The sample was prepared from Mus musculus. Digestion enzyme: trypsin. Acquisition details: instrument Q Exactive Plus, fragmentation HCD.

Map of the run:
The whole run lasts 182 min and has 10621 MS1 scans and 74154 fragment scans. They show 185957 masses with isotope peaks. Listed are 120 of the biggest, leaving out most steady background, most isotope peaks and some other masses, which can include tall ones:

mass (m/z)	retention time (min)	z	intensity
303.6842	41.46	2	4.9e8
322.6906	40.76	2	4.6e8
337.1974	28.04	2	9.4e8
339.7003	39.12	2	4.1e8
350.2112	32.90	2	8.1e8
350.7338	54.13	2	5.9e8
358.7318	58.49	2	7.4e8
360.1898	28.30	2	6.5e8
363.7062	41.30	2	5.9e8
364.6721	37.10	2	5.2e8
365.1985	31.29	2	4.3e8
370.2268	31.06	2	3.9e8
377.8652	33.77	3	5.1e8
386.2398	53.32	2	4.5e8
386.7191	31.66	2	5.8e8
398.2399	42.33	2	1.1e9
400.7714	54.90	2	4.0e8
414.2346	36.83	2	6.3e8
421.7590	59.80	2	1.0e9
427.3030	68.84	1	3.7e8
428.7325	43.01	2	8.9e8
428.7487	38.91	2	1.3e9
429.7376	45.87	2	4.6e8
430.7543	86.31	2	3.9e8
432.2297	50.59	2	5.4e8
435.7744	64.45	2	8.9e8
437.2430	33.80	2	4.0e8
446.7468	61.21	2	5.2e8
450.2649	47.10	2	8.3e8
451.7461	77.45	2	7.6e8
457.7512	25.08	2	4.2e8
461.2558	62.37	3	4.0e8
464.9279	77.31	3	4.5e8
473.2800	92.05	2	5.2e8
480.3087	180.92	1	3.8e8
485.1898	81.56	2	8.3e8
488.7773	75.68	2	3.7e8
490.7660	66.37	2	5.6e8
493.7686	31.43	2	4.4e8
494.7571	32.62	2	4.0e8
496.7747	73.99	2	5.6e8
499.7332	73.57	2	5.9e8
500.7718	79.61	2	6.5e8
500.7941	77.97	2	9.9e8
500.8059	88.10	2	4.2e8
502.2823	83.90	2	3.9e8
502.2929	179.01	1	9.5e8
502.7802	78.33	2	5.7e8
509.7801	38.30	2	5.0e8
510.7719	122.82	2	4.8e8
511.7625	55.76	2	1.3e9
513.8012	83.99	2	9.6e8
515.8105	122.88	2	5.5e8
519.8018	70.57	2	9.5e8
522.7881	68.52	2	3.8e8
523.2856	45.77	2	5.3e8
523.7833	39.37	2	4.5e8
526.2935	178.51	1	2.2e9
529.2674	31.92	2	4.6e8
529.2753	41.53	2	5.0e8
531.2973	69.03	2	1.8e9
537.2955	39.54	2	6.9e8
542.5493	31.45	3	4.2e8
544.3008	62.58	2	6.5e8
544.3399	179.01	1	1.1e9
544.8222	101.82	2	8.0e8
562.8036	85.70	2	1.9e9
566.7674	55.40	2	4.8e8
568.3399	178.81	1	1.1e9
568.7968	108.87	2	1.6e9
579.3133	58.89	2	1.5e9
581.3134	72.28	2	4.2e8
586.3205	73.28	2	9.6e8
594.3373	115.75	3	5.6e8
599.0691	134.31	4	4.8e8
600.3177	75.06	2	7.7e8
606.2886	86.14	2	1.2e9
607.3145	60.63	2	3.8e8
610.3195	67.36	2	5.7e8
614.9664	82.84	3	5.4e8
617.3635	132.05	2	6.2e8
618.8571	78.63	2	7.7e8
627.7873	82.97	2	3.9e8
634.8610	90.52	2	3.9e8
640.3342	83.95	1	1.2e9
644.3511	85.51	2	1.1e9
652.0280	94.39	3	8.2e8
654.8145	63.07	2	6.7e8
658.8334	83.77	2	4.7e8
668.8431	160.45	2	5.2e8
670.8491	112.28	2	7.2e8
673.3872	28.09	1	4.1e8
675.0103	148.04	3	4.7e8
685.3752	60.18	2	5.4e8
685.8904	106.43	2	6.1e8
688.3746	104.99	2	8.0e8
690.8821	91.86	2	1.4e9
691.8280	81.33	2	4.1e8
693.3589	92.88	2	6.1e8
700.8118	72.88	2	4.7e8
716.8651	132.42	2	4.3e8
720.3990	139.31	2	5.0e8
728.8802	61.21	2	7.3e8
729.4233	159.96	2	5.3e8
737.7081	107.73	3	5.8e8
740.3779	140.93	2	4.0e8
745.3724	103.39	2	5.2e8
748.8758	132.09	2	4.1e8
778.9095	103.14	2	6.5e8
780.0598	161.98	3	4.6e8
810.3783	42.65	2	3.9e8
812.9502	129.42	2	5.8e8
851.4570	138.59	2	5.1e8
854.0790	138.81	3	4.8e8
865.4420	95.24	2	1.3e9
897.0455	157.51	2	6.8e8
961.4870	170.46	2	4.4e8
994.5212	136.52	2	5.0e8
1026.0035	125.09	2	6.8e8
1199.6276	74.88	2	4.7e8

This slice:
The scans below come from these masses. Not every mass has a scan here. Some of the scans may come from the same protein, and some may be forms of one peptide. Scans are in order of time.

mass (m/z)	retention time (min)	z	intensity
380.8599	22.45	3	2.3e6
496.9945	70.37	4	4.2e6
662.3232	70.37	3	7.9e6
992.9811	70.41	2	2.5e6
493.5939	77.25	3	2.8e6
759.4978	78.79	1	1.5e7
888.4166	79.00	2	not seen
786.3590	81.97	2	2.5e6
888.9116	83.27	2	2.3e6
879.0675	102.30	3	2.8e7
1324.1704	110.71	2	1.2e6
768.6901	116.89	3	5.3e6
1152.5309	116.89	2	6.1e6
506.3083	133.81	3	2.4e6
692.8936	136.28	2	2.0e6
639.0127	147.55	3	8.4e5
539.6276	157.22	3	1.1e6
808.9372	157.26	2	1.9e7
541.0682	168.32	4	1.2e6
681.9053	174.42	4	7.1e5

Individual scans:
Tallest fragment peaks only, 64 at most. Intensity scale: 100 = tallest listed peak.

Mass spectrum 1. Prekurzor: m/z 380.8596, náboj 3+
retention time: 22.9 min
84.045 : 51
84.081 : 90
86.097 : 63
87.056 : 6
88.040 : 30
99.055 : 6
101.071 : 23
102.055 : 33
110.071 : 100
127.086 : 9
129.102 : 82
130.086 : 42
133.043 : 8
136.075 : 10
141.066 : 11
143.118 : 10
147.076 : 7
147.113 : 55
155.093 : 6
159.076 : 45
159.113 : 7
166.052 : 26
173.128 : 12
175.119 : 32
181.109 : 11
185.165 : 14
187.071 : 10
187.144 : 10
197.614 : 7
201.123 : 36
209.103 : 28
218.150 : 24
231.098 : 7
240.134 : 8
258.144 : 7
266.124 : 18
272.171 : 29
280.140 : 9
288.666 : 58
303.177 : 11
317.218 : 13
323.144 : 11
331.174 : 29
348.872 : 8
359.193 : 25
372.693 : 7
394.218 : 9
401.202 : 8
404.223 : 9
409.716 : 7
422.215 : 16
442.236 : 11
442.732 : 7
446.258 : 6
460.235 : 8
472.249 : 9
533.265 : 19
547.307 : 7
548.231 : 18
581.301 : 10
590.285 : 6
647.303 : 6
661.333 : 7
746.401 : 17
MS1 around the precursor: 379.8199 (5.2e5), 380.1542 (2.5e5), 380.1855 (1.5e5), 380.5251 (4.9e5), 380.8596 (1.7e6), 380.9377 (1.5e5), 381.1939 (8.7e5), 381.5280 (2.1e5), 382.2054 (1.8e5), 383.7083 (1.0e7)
Fragment matches: y1 +K = 147.113; y2 +A = 218.150; y3 +V = 317.218; y3²⁺ = 159.113; y4 +E = 446.258; y5 +T = 547.307; y7 +AQ = 746.401; y8²⁺ +H = 442.236; b2 +DA = 187.071; y1-H2O = 129.102; y1-NH3 = 130.086; y2-NH3 = 201.123; a1 = 88.040; a2 = 159.076; internal AAH = 280.140; internal TEVA = 401.202; E-H2O immonium = 84.045; K-NH3 immonium = 84.081; Q immonium = 101.071; E immonium = 102.055; H immonium = 110.071
Rank 1: DAAHAQTEVAK - 99%
Protein: Mitochondrial import receptor subunit TOM70 (Tomm70, Q9CZW5)

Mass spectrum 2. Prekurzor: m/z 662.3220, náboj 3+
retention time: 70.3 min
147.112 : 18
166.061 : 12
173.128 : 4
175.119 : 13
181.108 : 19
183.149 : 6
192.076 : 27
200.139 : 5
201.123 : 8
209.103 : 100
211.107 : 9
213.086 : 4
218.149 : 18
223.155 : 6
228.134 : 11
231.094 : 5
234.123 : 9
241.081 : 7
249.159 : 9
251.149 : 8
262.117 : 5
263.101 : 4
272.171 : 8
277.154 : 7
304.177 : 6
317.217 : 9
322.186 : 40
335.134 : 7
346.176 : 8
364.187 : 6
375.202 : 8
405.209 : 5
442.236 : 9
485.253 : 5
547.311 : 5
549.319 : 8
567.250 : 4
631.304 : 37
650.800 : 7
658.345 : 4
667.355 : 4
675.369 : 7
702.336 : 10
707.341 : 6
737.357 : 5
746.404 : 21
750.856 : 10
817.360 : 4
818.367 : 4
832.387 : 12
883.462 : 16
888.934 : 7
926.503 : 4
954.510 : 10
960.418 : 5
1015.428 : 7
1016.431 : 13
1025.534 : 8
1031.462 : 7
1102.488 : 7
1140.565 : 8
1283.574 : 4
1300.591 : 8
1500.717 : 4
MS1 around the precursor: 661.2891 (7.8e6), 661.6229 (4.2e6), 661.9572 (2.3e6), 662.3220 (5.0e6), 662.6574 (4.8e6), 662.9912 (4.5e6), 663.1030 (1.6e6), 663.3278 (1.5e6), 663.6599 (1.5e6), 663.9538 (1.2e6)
Against scan 1, the neutral mass is about 844.39 Da heavier. Recurring here: scan 1's y1, y2, y3, y5, y7 and y8²⁺. Shifted by that mass: that scan's b2 to 1031.462 (b9 here).
Fragment matches: y1 +K = 147.112; y2 +A = 218.149; y3 +V = 317.217; y5 +TE = 547.311; y6 +Q = 675.369; y7 +A = 746.404; y8 +H = 883.462; y8²⁺ = 442.236; y9 +A = 954.510; y10 +A = 1025.534; y11 +D = 1140.565; y12 +C[+57.0215] = 1300.591; y12²⁺ = 650.800; y13²⁺ +L = 707.341; y14 +S = 1500.717; y14²⁺ = 750.856; y15²⁺ +Y = 832.387; y16²⁺ +L = 888.934; b2 +AH = 209.103; b3 +L = 322.186; b4 +Y = 485.253; b8 = 960.418; b9 +A = 1031.462; b10 +A = 1102.488; y2-H2O = 200.139; y2-NH3 = 201.123; y6-NH3 = 658.345; y12-NH3 = 1283.574; b3-H2O = 304.177; b4-H2O²⁺ = 234.123; b6-H2O = 667.355; a2 = 181.108; internal HL-CO = 223.155; internal LY-CO = 249.159; internal HL = 251.149; internal LY = 277.154; internal LYS-H2O = 346.176; internal LYS = 364.187
Rank 1: AHLYSLC[+57.0215]DAAHAQTEVAK - 99%
Protein: Mitochondrial import receptor subunit TOM70 (Tomm70, Q9CZW5)

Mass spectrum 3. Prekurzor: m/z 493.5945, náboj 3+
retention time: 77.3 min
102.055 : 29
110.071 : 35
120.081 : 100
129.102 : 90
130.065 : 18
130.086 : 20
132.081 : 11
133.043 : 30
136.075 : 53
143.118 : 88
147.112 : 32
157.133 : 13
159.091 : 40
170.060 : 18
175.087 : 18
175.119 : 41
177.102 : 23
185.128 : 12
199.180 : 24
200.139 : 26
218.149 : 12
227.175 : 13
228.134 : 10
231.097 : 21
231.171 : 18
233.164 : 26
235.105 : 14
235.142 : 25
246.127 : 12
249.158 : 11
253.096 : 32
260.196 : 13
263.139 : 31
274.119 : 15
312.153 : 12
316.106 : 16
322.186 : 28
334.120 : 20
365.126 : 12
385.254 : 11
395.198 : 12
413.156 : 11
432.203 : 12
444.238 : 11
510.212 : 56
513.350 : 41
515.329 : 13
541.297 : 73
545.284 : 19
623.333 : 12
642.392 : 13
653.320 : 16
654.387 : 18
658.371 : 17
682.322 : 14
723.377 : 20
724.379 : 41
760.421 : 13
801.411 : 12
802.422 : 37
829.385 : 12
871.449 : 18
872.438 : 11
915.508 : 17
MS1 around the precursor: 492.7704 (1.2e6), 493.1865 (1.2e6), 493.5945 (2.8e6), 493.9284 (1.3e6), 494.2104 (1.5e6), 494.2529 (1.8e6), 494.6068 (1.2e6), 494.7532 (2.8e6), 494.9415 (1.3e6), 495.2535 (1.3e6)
Fragment matches: y1 +K = 147.112; y4 +PLR = 513.350; y5 +E = 642.392; y6 +C[+57.0215] = 802.422; y7 +L = 915.508; y1-H2O = 129.102; y1-NH3 = 130.086; y3-NH3²⁺ = 200.139; a1 = 143.118; E immonium = 102.055; C(cam) immonium = 133.043; Y immonium = 136.075
Rank 1: [+57.0215]-ITEYLC[+57.0215]EPLRK - 65% or something unlisted - 35%
Protein: AP-2 complex subunit beta (Ap2b1, Q9DBG3) (or a close relative), if the peptide is right

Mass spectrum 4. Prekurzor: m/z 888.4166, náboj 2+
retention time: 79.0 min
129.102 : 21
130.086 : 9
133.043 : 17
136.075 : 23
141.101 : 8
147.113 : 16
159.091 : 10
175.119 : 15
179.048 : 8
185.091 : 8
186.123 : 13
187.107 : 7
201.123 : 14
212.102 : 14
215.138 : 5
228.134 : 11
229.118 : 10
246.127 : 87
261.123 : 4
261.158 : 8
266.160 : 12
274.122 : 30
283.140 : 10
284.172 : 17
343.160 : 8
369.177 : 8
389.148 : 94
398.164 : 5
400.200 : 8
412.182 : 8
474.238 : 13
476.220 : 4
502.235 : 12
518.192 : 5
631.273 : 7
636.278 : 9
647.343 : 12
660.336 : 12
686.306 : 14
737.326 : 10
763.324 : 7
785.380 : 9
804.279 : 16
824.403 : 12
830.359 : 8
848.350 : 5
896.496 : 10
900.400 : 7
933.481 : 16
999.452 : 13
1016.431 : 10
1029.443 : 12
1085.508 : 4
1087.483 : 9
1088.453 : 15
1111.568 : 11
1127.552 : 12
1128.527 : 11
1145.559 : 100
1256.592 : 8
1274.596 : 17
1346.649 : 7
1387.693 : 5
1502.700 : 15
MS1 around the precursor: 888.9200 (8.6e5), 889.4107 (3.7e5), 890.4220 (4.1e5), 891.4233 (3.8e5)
Fragment matches: y1 +K = 147.113; y2 +H = 284.172; y5 +TYV = 647.343; y8 +NAT = 933.481; y10 +PD = 1145.559; y11 +E = 1274.596; y12 +L = 1387.693; y13 +D = 1502.700; b2 +C[+57.0215]I = 274.122; b3 +D = 389.148; b4 +L = 502.235; b5 +E = 631.273; y1-H2O = 129.102; y1-NH3 = 130.086; y2-H2O = 266.160; y10-H2O = 1127.552; y10-NH3 = 1128.527; y11-H2O = 1256.592; a1 = 133.043; a2 = 246.127; a4 = 474.238; internal ID-CO = 201.123; internal ID = 229.118; internal PDNA = 398.164; internal YVH = 400.200; Y immonium = 136.075
Rank 1: C[+57.0215]IDLEPDNATTYVHK - 99%
Protein: Mitochondrial import receptor subunit TOM70 (Tomm70, Q9CZW5)

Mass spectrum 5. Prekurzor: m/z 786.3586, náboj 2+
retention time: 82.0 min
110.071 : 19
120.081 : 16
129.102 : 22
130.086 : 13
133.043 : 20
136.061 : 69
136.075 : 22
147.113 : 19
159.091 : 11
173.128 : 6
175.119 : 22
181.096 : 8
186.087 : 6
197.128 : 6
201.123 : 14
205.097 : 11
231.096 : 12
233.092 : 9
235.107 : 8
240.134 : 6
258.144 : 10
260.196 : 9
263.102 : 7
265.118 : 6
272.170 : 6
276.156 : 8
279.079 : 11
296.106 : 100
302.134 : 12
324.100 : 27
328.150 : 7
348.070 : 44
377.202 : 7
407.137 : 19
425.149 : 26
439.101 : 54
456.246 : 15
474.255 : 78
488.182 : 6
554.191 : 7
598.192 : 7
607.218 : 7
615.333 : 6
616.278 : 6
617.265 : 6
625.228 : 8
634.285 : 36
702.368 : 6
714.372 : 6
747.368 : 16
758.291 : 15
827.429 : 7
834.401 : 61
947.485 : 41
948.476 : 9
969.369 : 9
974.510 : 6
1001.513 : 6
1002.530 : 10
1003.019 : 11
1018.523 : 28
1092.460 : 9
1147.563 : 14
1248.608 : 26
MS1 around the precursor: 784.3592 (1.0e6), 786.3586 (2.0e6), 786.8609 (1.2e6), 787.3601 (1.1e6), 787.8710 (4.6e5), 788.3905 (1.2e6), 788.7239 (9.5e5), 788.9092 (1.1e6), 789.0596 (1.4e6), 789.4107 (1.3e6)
Fragment matches: y1 +K = 147.113; y2 +E = 276.156; y3 +T = 377.202; y4 +P = 474.255; y5 +C[+57.0215] = 634.285; y6 +L = 747.368; y7 +S = 834.401; y8 +I = 947.485; y9 +A = 1018.523; y10 +E = 1147.563; y11 +T = 1248.608; b2 +C[+57.0215]Y = 324.100; b3 +T = 425.149; b4 +E = 554.191; b5 +A = 625.228; y1-H2O = 129.102; y1-NH3 = 130.086; y2-H2O = 258.144; y4-H2O = 456.246; y5-H2O = 616.278; y5-NH3 = 617.265; b3-H2O = 407.137; b5-H2O = 607.218; a1 = 133.043; a2 = 296.106; internal IS-CO = 173.128; internal IS = 201.123; internal TE = 231.096; internal YT = 265.118; internal TEA = 302.134; internal PTE = 328.150; internal C[+57.0215]PTE = 488.182; Y immonium = 136.075
Rank 1: C[+57.0215]YTEAISLC[+57.0215]PTEK - 99%
Protein: Mitochondrial import receptor subunit TOM70 (Tomm70, Q9CZW5)

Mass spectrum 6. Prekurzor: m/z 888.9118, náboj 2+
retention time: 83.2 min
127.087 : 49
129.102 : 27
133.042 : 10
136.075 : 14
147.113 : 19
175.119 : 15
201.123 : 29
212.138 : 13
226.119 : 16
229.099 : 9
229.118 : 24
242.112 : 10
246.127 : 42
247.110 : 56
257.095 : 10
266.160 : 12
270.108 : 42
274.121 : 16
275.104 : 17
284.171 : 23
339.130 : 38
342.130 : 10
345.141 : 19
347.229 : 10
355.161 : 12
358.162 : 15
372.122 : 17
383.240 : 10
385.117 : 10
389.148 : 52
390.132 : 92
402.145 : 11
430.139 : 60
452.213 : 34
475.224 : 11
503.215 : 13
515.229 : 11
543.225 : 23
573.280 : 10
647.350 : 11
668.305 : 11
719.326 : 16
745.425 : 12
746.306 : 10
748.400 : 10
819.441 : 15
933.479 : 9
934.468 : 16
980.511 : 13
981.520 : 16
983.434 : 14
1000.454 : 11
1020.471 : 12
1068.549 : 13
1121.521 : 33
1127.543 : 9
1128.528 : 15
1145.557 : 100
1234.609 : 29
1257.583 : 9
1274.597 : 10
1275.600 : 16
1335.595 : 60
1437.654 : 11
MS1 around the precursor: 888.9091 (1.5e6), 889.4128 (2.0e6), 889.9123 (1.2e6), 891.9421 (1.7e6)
Fragment matches: nothing assigned
Rank 1: not identified

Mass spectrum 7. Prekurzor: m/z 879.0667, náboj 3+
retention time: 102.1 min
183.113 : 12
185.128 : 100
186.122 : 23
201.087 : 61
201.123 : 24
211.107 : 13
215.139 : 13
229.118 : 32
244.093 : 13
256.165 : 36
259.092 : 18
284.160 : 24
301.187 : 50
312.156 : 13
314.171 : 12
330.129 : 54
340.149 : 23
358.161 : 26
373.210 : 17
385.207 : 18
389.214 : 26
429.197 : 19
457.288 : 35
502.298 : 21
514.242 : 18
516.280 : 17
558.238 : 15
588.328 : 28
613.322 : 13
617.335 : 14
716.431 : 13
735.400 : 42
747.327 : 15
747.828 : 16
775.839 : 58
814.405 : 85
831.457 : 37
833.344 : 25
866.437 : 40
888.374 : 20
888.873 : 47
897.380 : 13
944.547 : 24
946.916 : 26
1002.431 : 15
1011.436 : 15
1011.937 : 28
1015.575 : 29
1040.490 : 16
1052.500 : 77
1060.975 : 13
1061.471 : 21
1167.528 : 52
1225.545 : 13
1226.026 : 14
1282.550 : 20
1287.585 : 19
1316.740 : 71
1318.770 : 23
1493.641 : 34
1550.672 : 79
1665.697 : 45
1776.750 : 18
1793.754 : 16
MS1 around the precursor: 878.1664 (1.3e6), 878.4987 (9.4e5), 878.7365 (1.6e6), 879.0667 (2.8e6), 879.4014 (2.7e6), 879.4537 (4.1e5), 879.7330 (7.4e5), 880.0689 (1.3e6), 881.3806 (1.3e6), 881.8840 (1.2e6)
Fragment matches: nothing assigned
Rank 1: none found

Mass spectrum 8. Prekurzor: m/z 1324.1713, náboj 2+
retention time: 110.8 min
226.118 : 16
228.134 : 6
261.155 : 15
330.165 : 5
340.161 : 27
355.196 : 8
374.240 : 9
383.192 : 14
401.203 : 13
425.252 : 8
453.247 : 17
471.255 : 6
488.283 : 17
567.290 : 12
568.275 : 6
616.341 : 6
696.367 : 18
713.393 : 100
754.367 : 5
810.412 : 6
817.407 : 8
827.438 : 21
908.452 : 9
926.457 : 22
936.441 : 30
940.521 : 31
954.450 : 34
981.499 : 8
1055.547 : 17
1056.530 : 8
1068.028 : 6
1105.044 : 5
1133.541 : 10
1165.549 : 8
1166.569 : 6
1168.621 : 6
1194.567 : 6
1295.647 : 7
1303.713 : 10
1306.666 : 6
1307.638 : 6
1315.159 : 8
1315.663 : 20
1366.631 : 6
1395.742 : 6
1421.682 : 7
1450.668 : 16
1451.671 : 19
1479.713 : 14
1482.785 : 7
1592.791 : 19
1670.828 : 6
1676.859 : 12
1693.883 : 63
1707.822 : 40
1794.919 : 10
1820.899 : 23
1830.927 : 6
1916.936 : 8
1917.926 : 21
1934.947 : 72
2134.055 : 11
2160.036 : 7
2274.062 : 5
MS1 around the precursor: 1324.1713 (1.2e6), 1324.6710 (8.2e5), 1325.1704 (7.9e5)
Fragment matches: y2 +NK = 261.155; y3 +I = 374.240; y4 +N = 488.283; y5 +Q = 616.341; y6 +P = 713.393; y7 +N = 827.438; y8 +L = 940.521; y9 +D = 1055.547; y10 +L = 1168.621; y13 +SNL = 1482.785; y15 +PN = 1693.883; y16 +H = 1830.927; y19 +SES = 2134.055; b4 = 401.203; b9 = 954.450; b11 +PN = 1165.549; b13 +SN = 1366.631; b14 +L = 1479.713; b15 +L = 1592.791; b16 +D = 1707.822; b17 +L = 1820.899; b18 +N = 1934.947; b20 +PQ = 2160.036; y4-NH3 = 471.255; y6-NH3 = 696.367; y7-NH3 = 810.412; y15-NH3 = 1676.859; b4-H2O = 383.192; b9-H2O = 936.441; b18-H2O = 1916.936; b18-NH3 = 1917.926; a9 = 926.457; precursor-H2O²⁺ = 1315.159; precursor-NH3²⁺ = 1315.663; internal PQ = 226.118; internal NL = 228.134; internal LSE = 330.165; internal NPQ = 340.161; internal LNPQ = 453.247; internal PQNIN = 567.290
Rank 1: ALSEISESHPNSNLLDLNPQNINK - 99%
Protein: AP-2 complex subunit beta (Ap2b1, Q9DBG3)

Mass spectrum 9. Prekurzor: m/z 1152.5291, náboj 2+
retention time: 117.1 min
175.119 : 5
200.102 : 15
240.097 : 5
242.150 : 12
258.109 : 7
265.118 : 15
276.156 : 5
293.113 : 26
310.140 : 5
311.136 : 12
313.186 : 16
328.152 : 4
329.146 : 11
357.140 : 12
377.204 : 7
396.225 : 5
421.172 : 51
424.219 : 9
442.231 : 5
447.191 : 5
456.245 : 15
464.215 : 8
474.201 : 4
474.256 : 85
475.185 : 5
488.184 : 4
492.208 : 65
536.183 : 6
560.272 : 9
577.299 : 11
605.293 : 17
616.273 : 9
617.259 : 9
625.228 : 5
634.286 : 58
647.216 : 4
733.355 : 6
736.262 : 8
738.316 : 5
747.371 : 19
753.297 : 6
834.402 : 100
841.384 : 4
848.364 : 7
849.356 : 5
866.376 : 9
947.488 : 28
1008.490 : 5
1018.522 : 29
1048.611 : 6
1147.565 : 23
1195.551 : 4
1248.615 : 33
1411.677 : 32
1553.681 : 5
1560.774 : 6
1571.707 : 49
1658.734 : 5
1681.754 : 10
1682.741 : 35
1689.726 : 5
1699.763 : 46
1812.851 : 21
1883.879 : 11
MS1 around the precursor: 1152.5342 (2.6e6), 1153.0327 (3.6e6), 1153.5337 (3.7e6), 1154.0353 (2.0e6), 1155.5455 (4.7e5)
Compared with scan 5, this peptide measures about 732.34 Da heavier. Shared peaks include that scan's y4, y5, y6, y7, y8, y9, y10 and y11.
Fragment matches: y2 +EK = 276.156; y3 +T = 377.204; y4 +P = 474.256; y5 +C[+57.0215] = 634.286; y6 +L = 747.371; y7 +S = 834.402; y8 +I = 947.488; y9 +A = 1018.522; y10 +E = 1147.565; y11 +T = 1248.615; y12 +Y = 1411.677; y13 +C[+57.0215] = 1571.707; y14 +Q = 1699.763; y15 +I = 1812.851; y16 +A = 1883.879; b2 +YE = 293.113; b3 +Q = 421.172; b4 +A = 492.208; b5 +I = 605.293; b6 +Q = 733.355; y4-H2O = 456.245; y5-H2O = 616.273; y5-NH3 = 617.259; y14-H2O = 1681.754; y14-NH3 = 1682.741; y14-H2O²⁺ = 841.384; b4-H2O = 474.201; b4-NH3 = 475.185; a2 = 265.118; a4 = 464.215; a5 = 577.299; internal QA = 200.102; internal EQ-H2O = 240.097; internal IQ = 242.150; internal EQ = 258.109; internal PTE-H2O = 310.140; internal EQA-H2O = 311.136; internal QAI = 313.186; internal PTE = 328.152; internal EQA = 329.146; internal EQAI = 442.231; internal C[+57.0215]PTE = 488.184
Rank 1: YEQAIQC[+57.0215]YTEAISLC[+57.0215]PTEK - 99%
Protein: Mitochondrial import receptor subunit TOM70 (Tomm70, Q9CZW5)

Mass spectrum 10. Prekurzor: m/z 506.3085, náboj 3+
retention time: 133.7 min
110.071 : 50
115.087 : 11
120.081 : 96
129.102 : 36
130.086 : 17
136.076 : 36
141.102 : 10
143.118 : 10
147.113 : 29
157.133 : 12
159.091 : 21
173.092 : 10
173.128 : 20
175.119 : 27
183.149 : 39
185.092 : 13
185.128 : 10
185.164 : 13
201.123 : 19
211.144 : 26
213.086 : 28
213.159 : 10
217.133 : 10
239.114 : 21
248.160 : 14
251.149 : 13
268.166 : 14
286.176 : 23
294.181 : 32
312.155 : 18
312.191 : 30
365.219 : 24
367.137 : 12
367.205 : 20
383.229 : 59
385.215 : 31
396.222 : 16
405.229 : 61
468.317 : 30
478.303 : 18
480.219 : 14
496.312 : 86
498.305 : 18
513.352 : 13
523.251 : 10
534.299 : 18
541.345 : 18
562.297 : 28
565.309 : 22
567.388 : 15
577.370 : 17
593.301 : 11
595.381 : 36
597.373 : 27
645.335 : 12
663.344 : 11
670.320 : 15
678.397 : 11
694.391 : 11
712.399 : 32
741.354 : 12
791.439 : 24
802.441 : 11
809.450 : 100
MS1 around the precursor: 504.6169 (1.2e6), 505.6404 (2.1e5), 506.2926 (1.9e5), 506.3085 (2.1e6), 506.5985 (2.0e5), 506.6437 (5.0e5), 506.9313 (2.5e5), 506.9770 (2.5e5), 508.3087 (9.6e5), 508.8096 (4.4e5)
Fragment matches: y1 +K = 147.113; y2 +T = 248.160; y3 +H = 385.215; y4 +L = 498.305; y5 +V = 597.373; y6 +D = 712.399; y7 +P = 809.450; y7²⁺ = 405.229; b2 +PL = 211.144; b3 +T = 312.191; b4 +A = 383.229; b5 +L = 496.312; b6 +V = 595.381; y1-H2O = 129.102; y1-NH3 = 130.086; y3-H2O = 367.205; y6-H2O = 694.391; y7-H2O = 791.439; y7-H2O²⁺ = 396.222; b3-H2O = 294.181; b4-H2O = 365.219; b5-H2O = 478.303; b6-H2O = 577.370; a2 = 183.149; a5 = 468.317; a6 = 567.388; internal AL-CO = 157.133; internal TA = 173.092; internal PD-CO = 185.092; internal AL = 185.128; internal LV-CO = 185.164; internal PD = 213.086; internal LV = 213.159; internal HT = 239.114; internal LH = 251.149; internal LTA-H2O = 268.166; internal LTA = 286.176; internal PDV = 312.155; internal PDVLH = 562.297; internal PDVLHT = 663.344; H immonium = 110.071
Rank 1: PLTALVLPDVLHTK - 99%
Protein: Diacylglycerol kinase theta (Dgkq, Q6P5E8)

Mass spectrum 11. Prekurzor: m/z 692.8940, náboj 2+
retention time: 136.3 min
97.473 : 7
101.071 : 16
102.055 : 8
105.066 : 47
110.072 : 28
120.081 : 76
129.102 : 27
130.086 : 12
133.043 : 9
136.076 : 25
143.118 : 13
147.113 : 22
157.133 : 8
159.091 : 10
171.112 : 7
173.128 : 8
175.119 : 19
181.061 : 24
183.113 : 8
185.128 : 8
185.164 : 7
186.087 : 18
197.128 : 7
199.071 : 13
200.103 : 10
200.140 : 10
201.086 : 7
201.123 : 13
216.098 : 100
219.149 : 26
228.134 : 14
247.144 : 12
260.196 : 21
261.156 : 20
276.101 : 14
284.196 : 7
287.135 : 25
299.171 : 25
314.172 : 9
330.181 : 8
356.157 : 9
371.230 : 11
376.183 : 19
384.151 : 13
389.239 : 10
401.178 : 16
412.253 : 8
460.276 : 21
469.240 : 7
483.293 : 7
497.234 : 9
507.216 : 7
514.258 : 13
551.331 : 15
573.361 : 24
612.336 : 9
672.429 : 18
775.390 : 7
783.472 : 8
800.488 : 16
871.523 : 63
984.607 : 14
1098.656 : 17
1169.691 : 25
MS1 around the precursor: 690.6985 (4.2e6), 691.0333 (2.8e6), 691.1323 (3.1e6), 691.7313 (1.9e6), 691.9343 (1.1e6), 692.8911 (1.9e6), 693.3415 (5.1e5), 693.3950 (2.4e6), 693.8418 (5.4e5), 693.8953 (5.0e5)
Fragment matches: y1 +K = 147.113; y2 +L = 260.196; y3 +E = 389.239; y4 +A = 460.276; y5 +L = 573.361; y6 +V = 672.429; y7 +Q = 800.488; y8 +A = 871.523; y9 +I = 984.607; y10 +N = 1098.656; y11 +A = 1169.691; b2 +SQ = 216.098; b3 +A = 287.135; b4 +N = 401.178; b5 +I = 514.258; y1-H2O = 129.102; y1-NH3 = 130.086; y3-H2O = 371.230; b2-NH3 = 199.071; b4-NH3 = 384.151; b5-NH3 = 497.234; internal IA-CO = 157.133; internal IA = 185.128; internal AN = 186.087; internal QA = 200.103; internal NI-CO = 200.140; internal AE = 201.086; internal NI = 228.134; internal VLA = 284.196; internal ANI = 299.171; internal LAE = 314.172; internal IAQV = 412.253; Q immonium = 101.071; E immonium = 102.055
Rank 1: SQANIAQVLAELK - 99%
Protein: AP-2 complex subunit beta (Ap2b1, Q9DBG3) (or a close relative)

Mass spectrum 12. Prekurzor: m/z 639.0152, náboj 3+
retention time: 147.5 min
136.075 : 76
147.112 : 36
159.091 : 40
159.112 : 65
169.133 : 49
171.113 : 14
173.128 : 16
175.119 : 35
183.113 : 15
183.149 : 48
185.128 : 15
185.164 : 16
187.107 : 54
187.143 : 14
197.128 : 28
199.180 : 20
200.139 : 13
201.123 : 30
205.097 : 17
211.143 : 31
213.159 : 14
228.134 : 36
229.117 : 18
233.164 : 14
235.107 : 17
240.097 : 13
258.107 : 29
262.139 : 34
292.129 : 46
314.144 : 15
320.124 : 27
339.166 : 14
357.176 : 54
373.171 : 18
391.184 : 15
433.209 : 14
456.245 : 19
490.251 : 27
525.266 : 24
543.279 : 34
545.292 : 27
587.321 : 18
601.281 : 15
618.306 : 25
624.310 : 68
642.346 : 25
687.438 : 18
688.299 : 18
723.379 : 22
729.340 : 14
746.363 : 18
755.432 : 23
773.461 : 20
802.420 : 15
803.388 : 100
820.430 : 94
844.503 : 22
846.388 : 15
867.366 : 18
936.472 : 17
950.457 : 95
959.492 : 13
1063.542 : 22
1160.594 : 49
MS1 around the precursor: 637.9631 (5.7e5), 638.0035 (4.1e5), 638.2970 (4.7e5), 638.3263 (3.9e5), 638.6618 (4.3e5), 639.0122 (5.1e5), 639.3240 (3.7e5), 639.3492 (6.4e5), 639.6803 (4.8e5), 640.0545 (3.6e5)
Fragment matches: y1 +K = 147.112; y2 +D = 262.139; y3 +E = 391.184; y4 +V = 490.251; y5 +Q = 618.306; y6 +Q = 746.363; y7 +G = 803.388; y8 +F = 950.457; y9 +L = 1063.542; y10 +P = 1160.594; b2 +SV = 187.107; b5 +VQE = 543.279; b6 +V = 642.346; b7 +L = 755.432; y3-H2O = 373.171; y5-NH3 = 601.281; y6-NH3 = 729.340; b5-H2O = 525.266; a2 = 159.112; internal GQQ = 314.144; internal VQE-H2O = 339.166; internal VQE = 357.176; internal VVQE = 456.245
Rank 1: SVVQEVLPLFGQQVEDK - 90%
Protein: Diacylglycerol kinase theta (Dgkq, Q6P5E8)

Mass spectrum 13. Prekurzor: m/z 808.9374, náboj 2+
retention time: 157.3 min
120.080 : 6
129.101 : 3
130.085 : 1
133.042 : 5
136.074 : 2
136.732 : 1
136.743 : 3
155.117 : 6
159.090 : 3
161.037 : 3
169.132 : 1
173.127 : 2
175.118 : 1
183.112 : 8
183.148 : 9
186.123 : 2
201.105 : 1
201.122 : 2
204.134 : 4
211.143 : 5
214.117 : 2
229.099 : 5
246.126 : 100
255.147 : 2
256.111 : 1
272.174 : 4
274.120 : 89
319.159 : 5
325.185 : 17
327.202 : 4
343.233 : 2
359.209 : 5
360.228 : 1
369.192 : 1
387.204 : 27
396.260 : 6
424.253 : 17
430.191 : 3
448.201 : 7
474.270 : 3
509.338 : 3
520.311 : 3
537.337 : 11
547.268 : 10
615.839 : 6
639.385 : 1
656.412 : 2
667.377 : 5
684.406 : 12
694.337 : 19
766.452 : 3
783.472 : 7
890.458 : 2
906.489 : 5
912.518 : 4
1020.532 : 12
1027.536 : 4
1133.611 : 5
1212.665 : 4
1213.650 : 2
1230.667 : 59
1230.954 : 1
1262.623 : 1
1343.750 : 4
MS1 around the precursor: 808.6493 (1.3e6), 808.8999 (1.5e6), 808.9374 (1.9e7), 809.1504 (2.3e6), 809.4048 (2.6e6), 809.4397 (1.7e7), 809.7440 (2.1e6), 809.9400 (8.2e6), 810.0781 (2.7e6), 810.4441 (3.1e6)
Fragment matches: y2 +GK = 204.134; y3 +D = 319.159; y4 +E = 448.201; y5 +V = 547.268; y6 +F = 694.337; y8 +VL = 906.489; y9 +N = 1020.532; y10 +L = 1133.611; y11 +P = 1230.667; y11²⁺ = 615.839; y12 +I = 1343.750; b2 +C[+57.0215]L = 274.120; b3 +I = 387.204; y1-H2O = 129.101; y1-NH3 = 130.085; y2-H2O = 186.123; y4-H2O = 430.191; y11-H2O = 1212.665; y11-NH3 = 1213.650; b2-H2O = 256.111; b3-H2O = 369.192; a1 = 133.042; a2 = 246.126; a3 = 359.209; internal IP-CO = 183.148; internal IP = 211.143; internal NV = 214.117; internal PLN = 325.185; internal LNV = 327.202; internal VLF = 360.228; internal PLNV = 424.253; internal NVLF = 474.270; internal PLNVL = 537.337; internal PLNVLF = 684.406; F immonium = 120.080
Rank 1: C[+57.0215]LIPLNVLFVEDGK - 99%
Protein: AP-2 complex subunit beta (Ap2b1, Q9DBG3)

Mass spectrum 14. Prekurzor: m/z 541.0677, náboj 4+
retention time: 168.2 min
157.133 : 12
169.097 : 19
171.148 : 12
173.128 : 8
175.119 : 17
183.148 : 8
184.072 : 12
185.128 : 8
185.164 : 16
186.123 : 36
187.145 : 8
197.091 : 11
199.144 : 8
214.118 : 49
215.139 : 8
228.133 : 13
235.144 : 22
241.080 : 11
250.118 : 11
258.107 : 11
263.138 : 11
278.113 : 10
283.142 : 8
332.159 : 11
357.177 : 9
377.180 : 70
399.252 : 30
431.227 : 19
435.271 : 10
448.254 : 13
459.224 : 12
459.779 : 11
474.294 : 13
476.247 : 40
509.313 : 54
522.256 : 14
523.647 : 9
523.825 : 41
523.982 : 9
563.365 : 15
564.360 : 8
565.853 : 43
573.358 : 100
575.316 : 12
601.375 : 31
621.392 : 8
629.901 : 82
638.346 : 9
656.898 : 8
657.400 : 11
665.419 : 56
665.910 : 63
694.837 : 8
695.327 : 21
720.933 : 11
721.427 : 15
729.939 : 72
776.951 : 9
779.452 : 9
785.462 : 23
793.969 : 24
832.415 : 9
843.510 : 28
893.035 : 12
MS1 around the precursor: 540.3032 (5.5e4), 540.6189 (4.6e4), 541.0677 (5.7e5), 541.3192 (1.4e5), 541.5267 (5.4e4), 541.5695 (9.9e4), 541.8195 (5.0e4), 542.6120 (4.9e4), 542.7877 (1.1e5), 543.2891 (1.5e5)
Fragment matches: y4 = 563.365; y7²⁺ +IRD = 474.294; y8²⁺ +V = 523.825; y9²⁺ +V = 573.358; y10²⁺ +I = 629.901; y11²⁺ +A = 665.419; y12²⁺ +E = 729.939; y13²⁺ +Q = 793.969; y14²⁺ +V = 843.510; y15²⁺ +V = 893.035; b2 +VN = 214.118; b3 +Y = 377.180; b4 +V = 476.247; b5 +V = 575.316; b7 +QE = 832.415; y9-H2O²⁺ = 564.360; y10-NH3²⁺ = 621.392; y12-H2O²⁺ = 720.933; y12-NH3²⁺ = 721.427; y13-NH3²⁺ = 785.462; b2-NH3 = 197.091; b4-NH3 = 459.224; a2 = 186.123; a4 = 448.254; internal AI-CO = 157.133; internal VV-CO = 171.148; internal AI = 185.128; internal VV = 199.144; internal VQ = 228.133; internal YV-CO = 235.144; internal NY-CO = 250.118; internal QE = 258.107; internal YV = 263.138; internal NY = 278.113; internal VQE = 357.177
Rank 1: VNYVVQEAIVVIRDIFRK - 99%
Protein: AP-2 complex subunit beta (Ap2b1, Q9DBG3)

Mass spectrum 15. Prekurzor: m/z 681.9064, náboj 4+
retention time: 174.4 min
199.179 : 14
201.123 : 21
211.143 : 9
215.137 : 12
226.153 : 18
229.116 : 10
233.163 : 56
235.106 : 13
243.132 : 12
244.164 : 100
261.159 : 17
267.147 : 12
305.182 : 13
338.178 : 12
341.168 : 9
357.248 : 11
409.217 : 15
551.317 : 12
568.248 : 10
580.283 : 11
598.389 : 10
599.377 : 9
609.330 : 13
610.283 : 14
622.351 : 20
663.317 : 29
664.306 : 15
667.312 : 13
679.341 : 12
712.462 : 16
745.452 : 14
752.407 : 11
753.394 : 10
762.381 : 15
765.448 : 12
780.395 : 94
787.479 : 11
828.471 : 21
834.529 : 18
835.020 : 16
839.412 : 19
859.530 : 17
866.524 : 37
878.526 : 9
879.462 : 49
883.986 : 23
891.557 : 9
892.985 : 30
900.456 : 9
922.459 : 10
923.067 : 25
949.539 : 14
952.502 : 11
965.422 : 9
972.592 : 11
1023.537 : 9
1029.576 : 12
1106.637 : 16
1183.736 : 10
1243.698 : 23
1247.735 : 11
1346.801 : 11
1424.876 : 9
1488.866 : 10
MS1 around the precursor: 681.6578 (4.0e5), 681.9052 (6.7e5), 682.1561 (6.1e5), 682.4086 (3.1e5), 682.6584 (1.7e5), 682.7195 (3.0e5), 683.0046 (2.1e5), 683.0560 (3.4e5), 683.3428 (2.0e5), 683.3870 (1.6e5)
Fragment matches: y2 +PK = 244.164; y3 +L = 357.248; y5 +EL = 599.377; y6 +L = 712.462; y7 +F = 859.530; y10 +LM[+15.9949]K = 1247.735; y11 +V = 1346.801; y13²⁺ +VK = 787.479; y15²⁺ +SA = 866.524; y16²⁺ +L = 923.067; y17²⁺ +V = 972.592; b2 +LS = 201.123; b3 +H = 338.178; b4 +A = 409.217; b6 +NS = 610.283; b7²⁺ +A = 341.168; b8 +V = 780.395; b9 +V = 879.462; b18³⁺ = 622.351; y2-H2O = 226.153; y10-CH4SO = 1183.736; b7-H2O = 663.317; b7-NH3 = 664.306; b8-H2O = 762.381; internal LP = 211.143; internal LE-CO = 215.137; internal FL-CO = 233.163; internal LE = 243.132; internal FL = 261.159
Rank 1: LSHANSAVVLSAVKVLM[+15.9949]KFLELLPK with an M+1 precursor - 99%
Protein: AP-2 complex subunit beta (Ap2b1, Q9DBG3)

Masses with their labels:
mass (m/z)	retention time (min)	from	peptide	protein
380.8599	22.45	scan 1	DAAHAQTEVAK	Tomm70
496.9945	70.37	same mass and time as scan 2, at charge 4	AHLYSLC[+57.0215]DAAHAQTEVAK	Tomm70
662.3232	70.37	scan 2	AHLYSLC[+57.0215]DAAHAQTEVAK	Tomm70
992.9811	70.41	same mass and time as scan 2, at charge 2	AHLYSLC[+57.0215]DAAHAQTEVAK	Tomm70
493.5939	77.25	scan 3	[+57.0215]-ITEYLC[+57.0215]EPLRK (uncertain)	Ap2b1 (or a close relative), if the peptide is right
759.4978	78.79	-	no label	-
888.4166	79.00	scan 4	C[+57.0215]IDLEPDNATTYVHK	Tomm70
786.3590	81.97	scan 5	C[+57.0215]YTEAISLC[+57.0215]PTEK	Tomm70
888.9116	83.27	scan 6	no label	-
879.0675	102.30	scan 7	no label	-
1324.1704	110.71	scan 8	ALSEISESHPNSNLLDLNPQNINK	Ap2b1
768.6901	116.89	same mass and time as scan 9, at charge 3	YEQAIQC[+57.0215]YTEAISLC[+57.0215]PTEK	Tomm70
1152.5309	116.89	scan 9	YEQAIQC[+57.0215]YTEAISLC[+57.0215]PTEK	Tomm70
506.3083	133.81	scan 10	PLTALVLPDVLHTK	Dgkq
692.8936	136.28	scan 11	SQANIAQVLAELK	Ap2b1 (or a close relative)
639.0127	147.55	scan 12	SVVQEVLPLFGQQVEDK	Dgkq
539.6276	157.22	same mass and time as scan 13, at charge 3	C[+57.0215]LIPLNVLFVEDGK	Ap2b1
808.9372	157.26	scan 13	C[+57.0215]LIPLNVLFVEDGK	Ap2b1
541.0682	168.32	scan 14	VNYVVQEAIVVIRDIFRK	Ap2b1
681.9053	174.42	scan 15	LSHANSAVVLSAVKVLM[+15.9949]KFLELLPK with an M+1 precursor	Ap2b1

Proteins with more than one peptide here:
- Scans 1, 2, 4, 5 and 9: 5 peptides of Mitochondrial import receptor subunit TOM70 (Tomm70, Q9CZW5). These scans cover residues 133-151, 505-519 and 585-602 of its 611 residues.
- Scans 8, 11, 13, 14 and 15: 5 peptides of AP-2 complex subunit beta (Ap2b1, Q9DBG3). These scans cover residues 183-206, 248-272, 347-359, 403-420 and 818-831 of its 937 residues. 1 of the peptides could also come from a close relative. Scan 3 may belong here too.
- Scans 10 and 12: 2 peptides of Diacylglycerol kinase theta (Dgkq, Q6P5E8). These scans cover residues 417-433 and 560-573 of its 934 residues.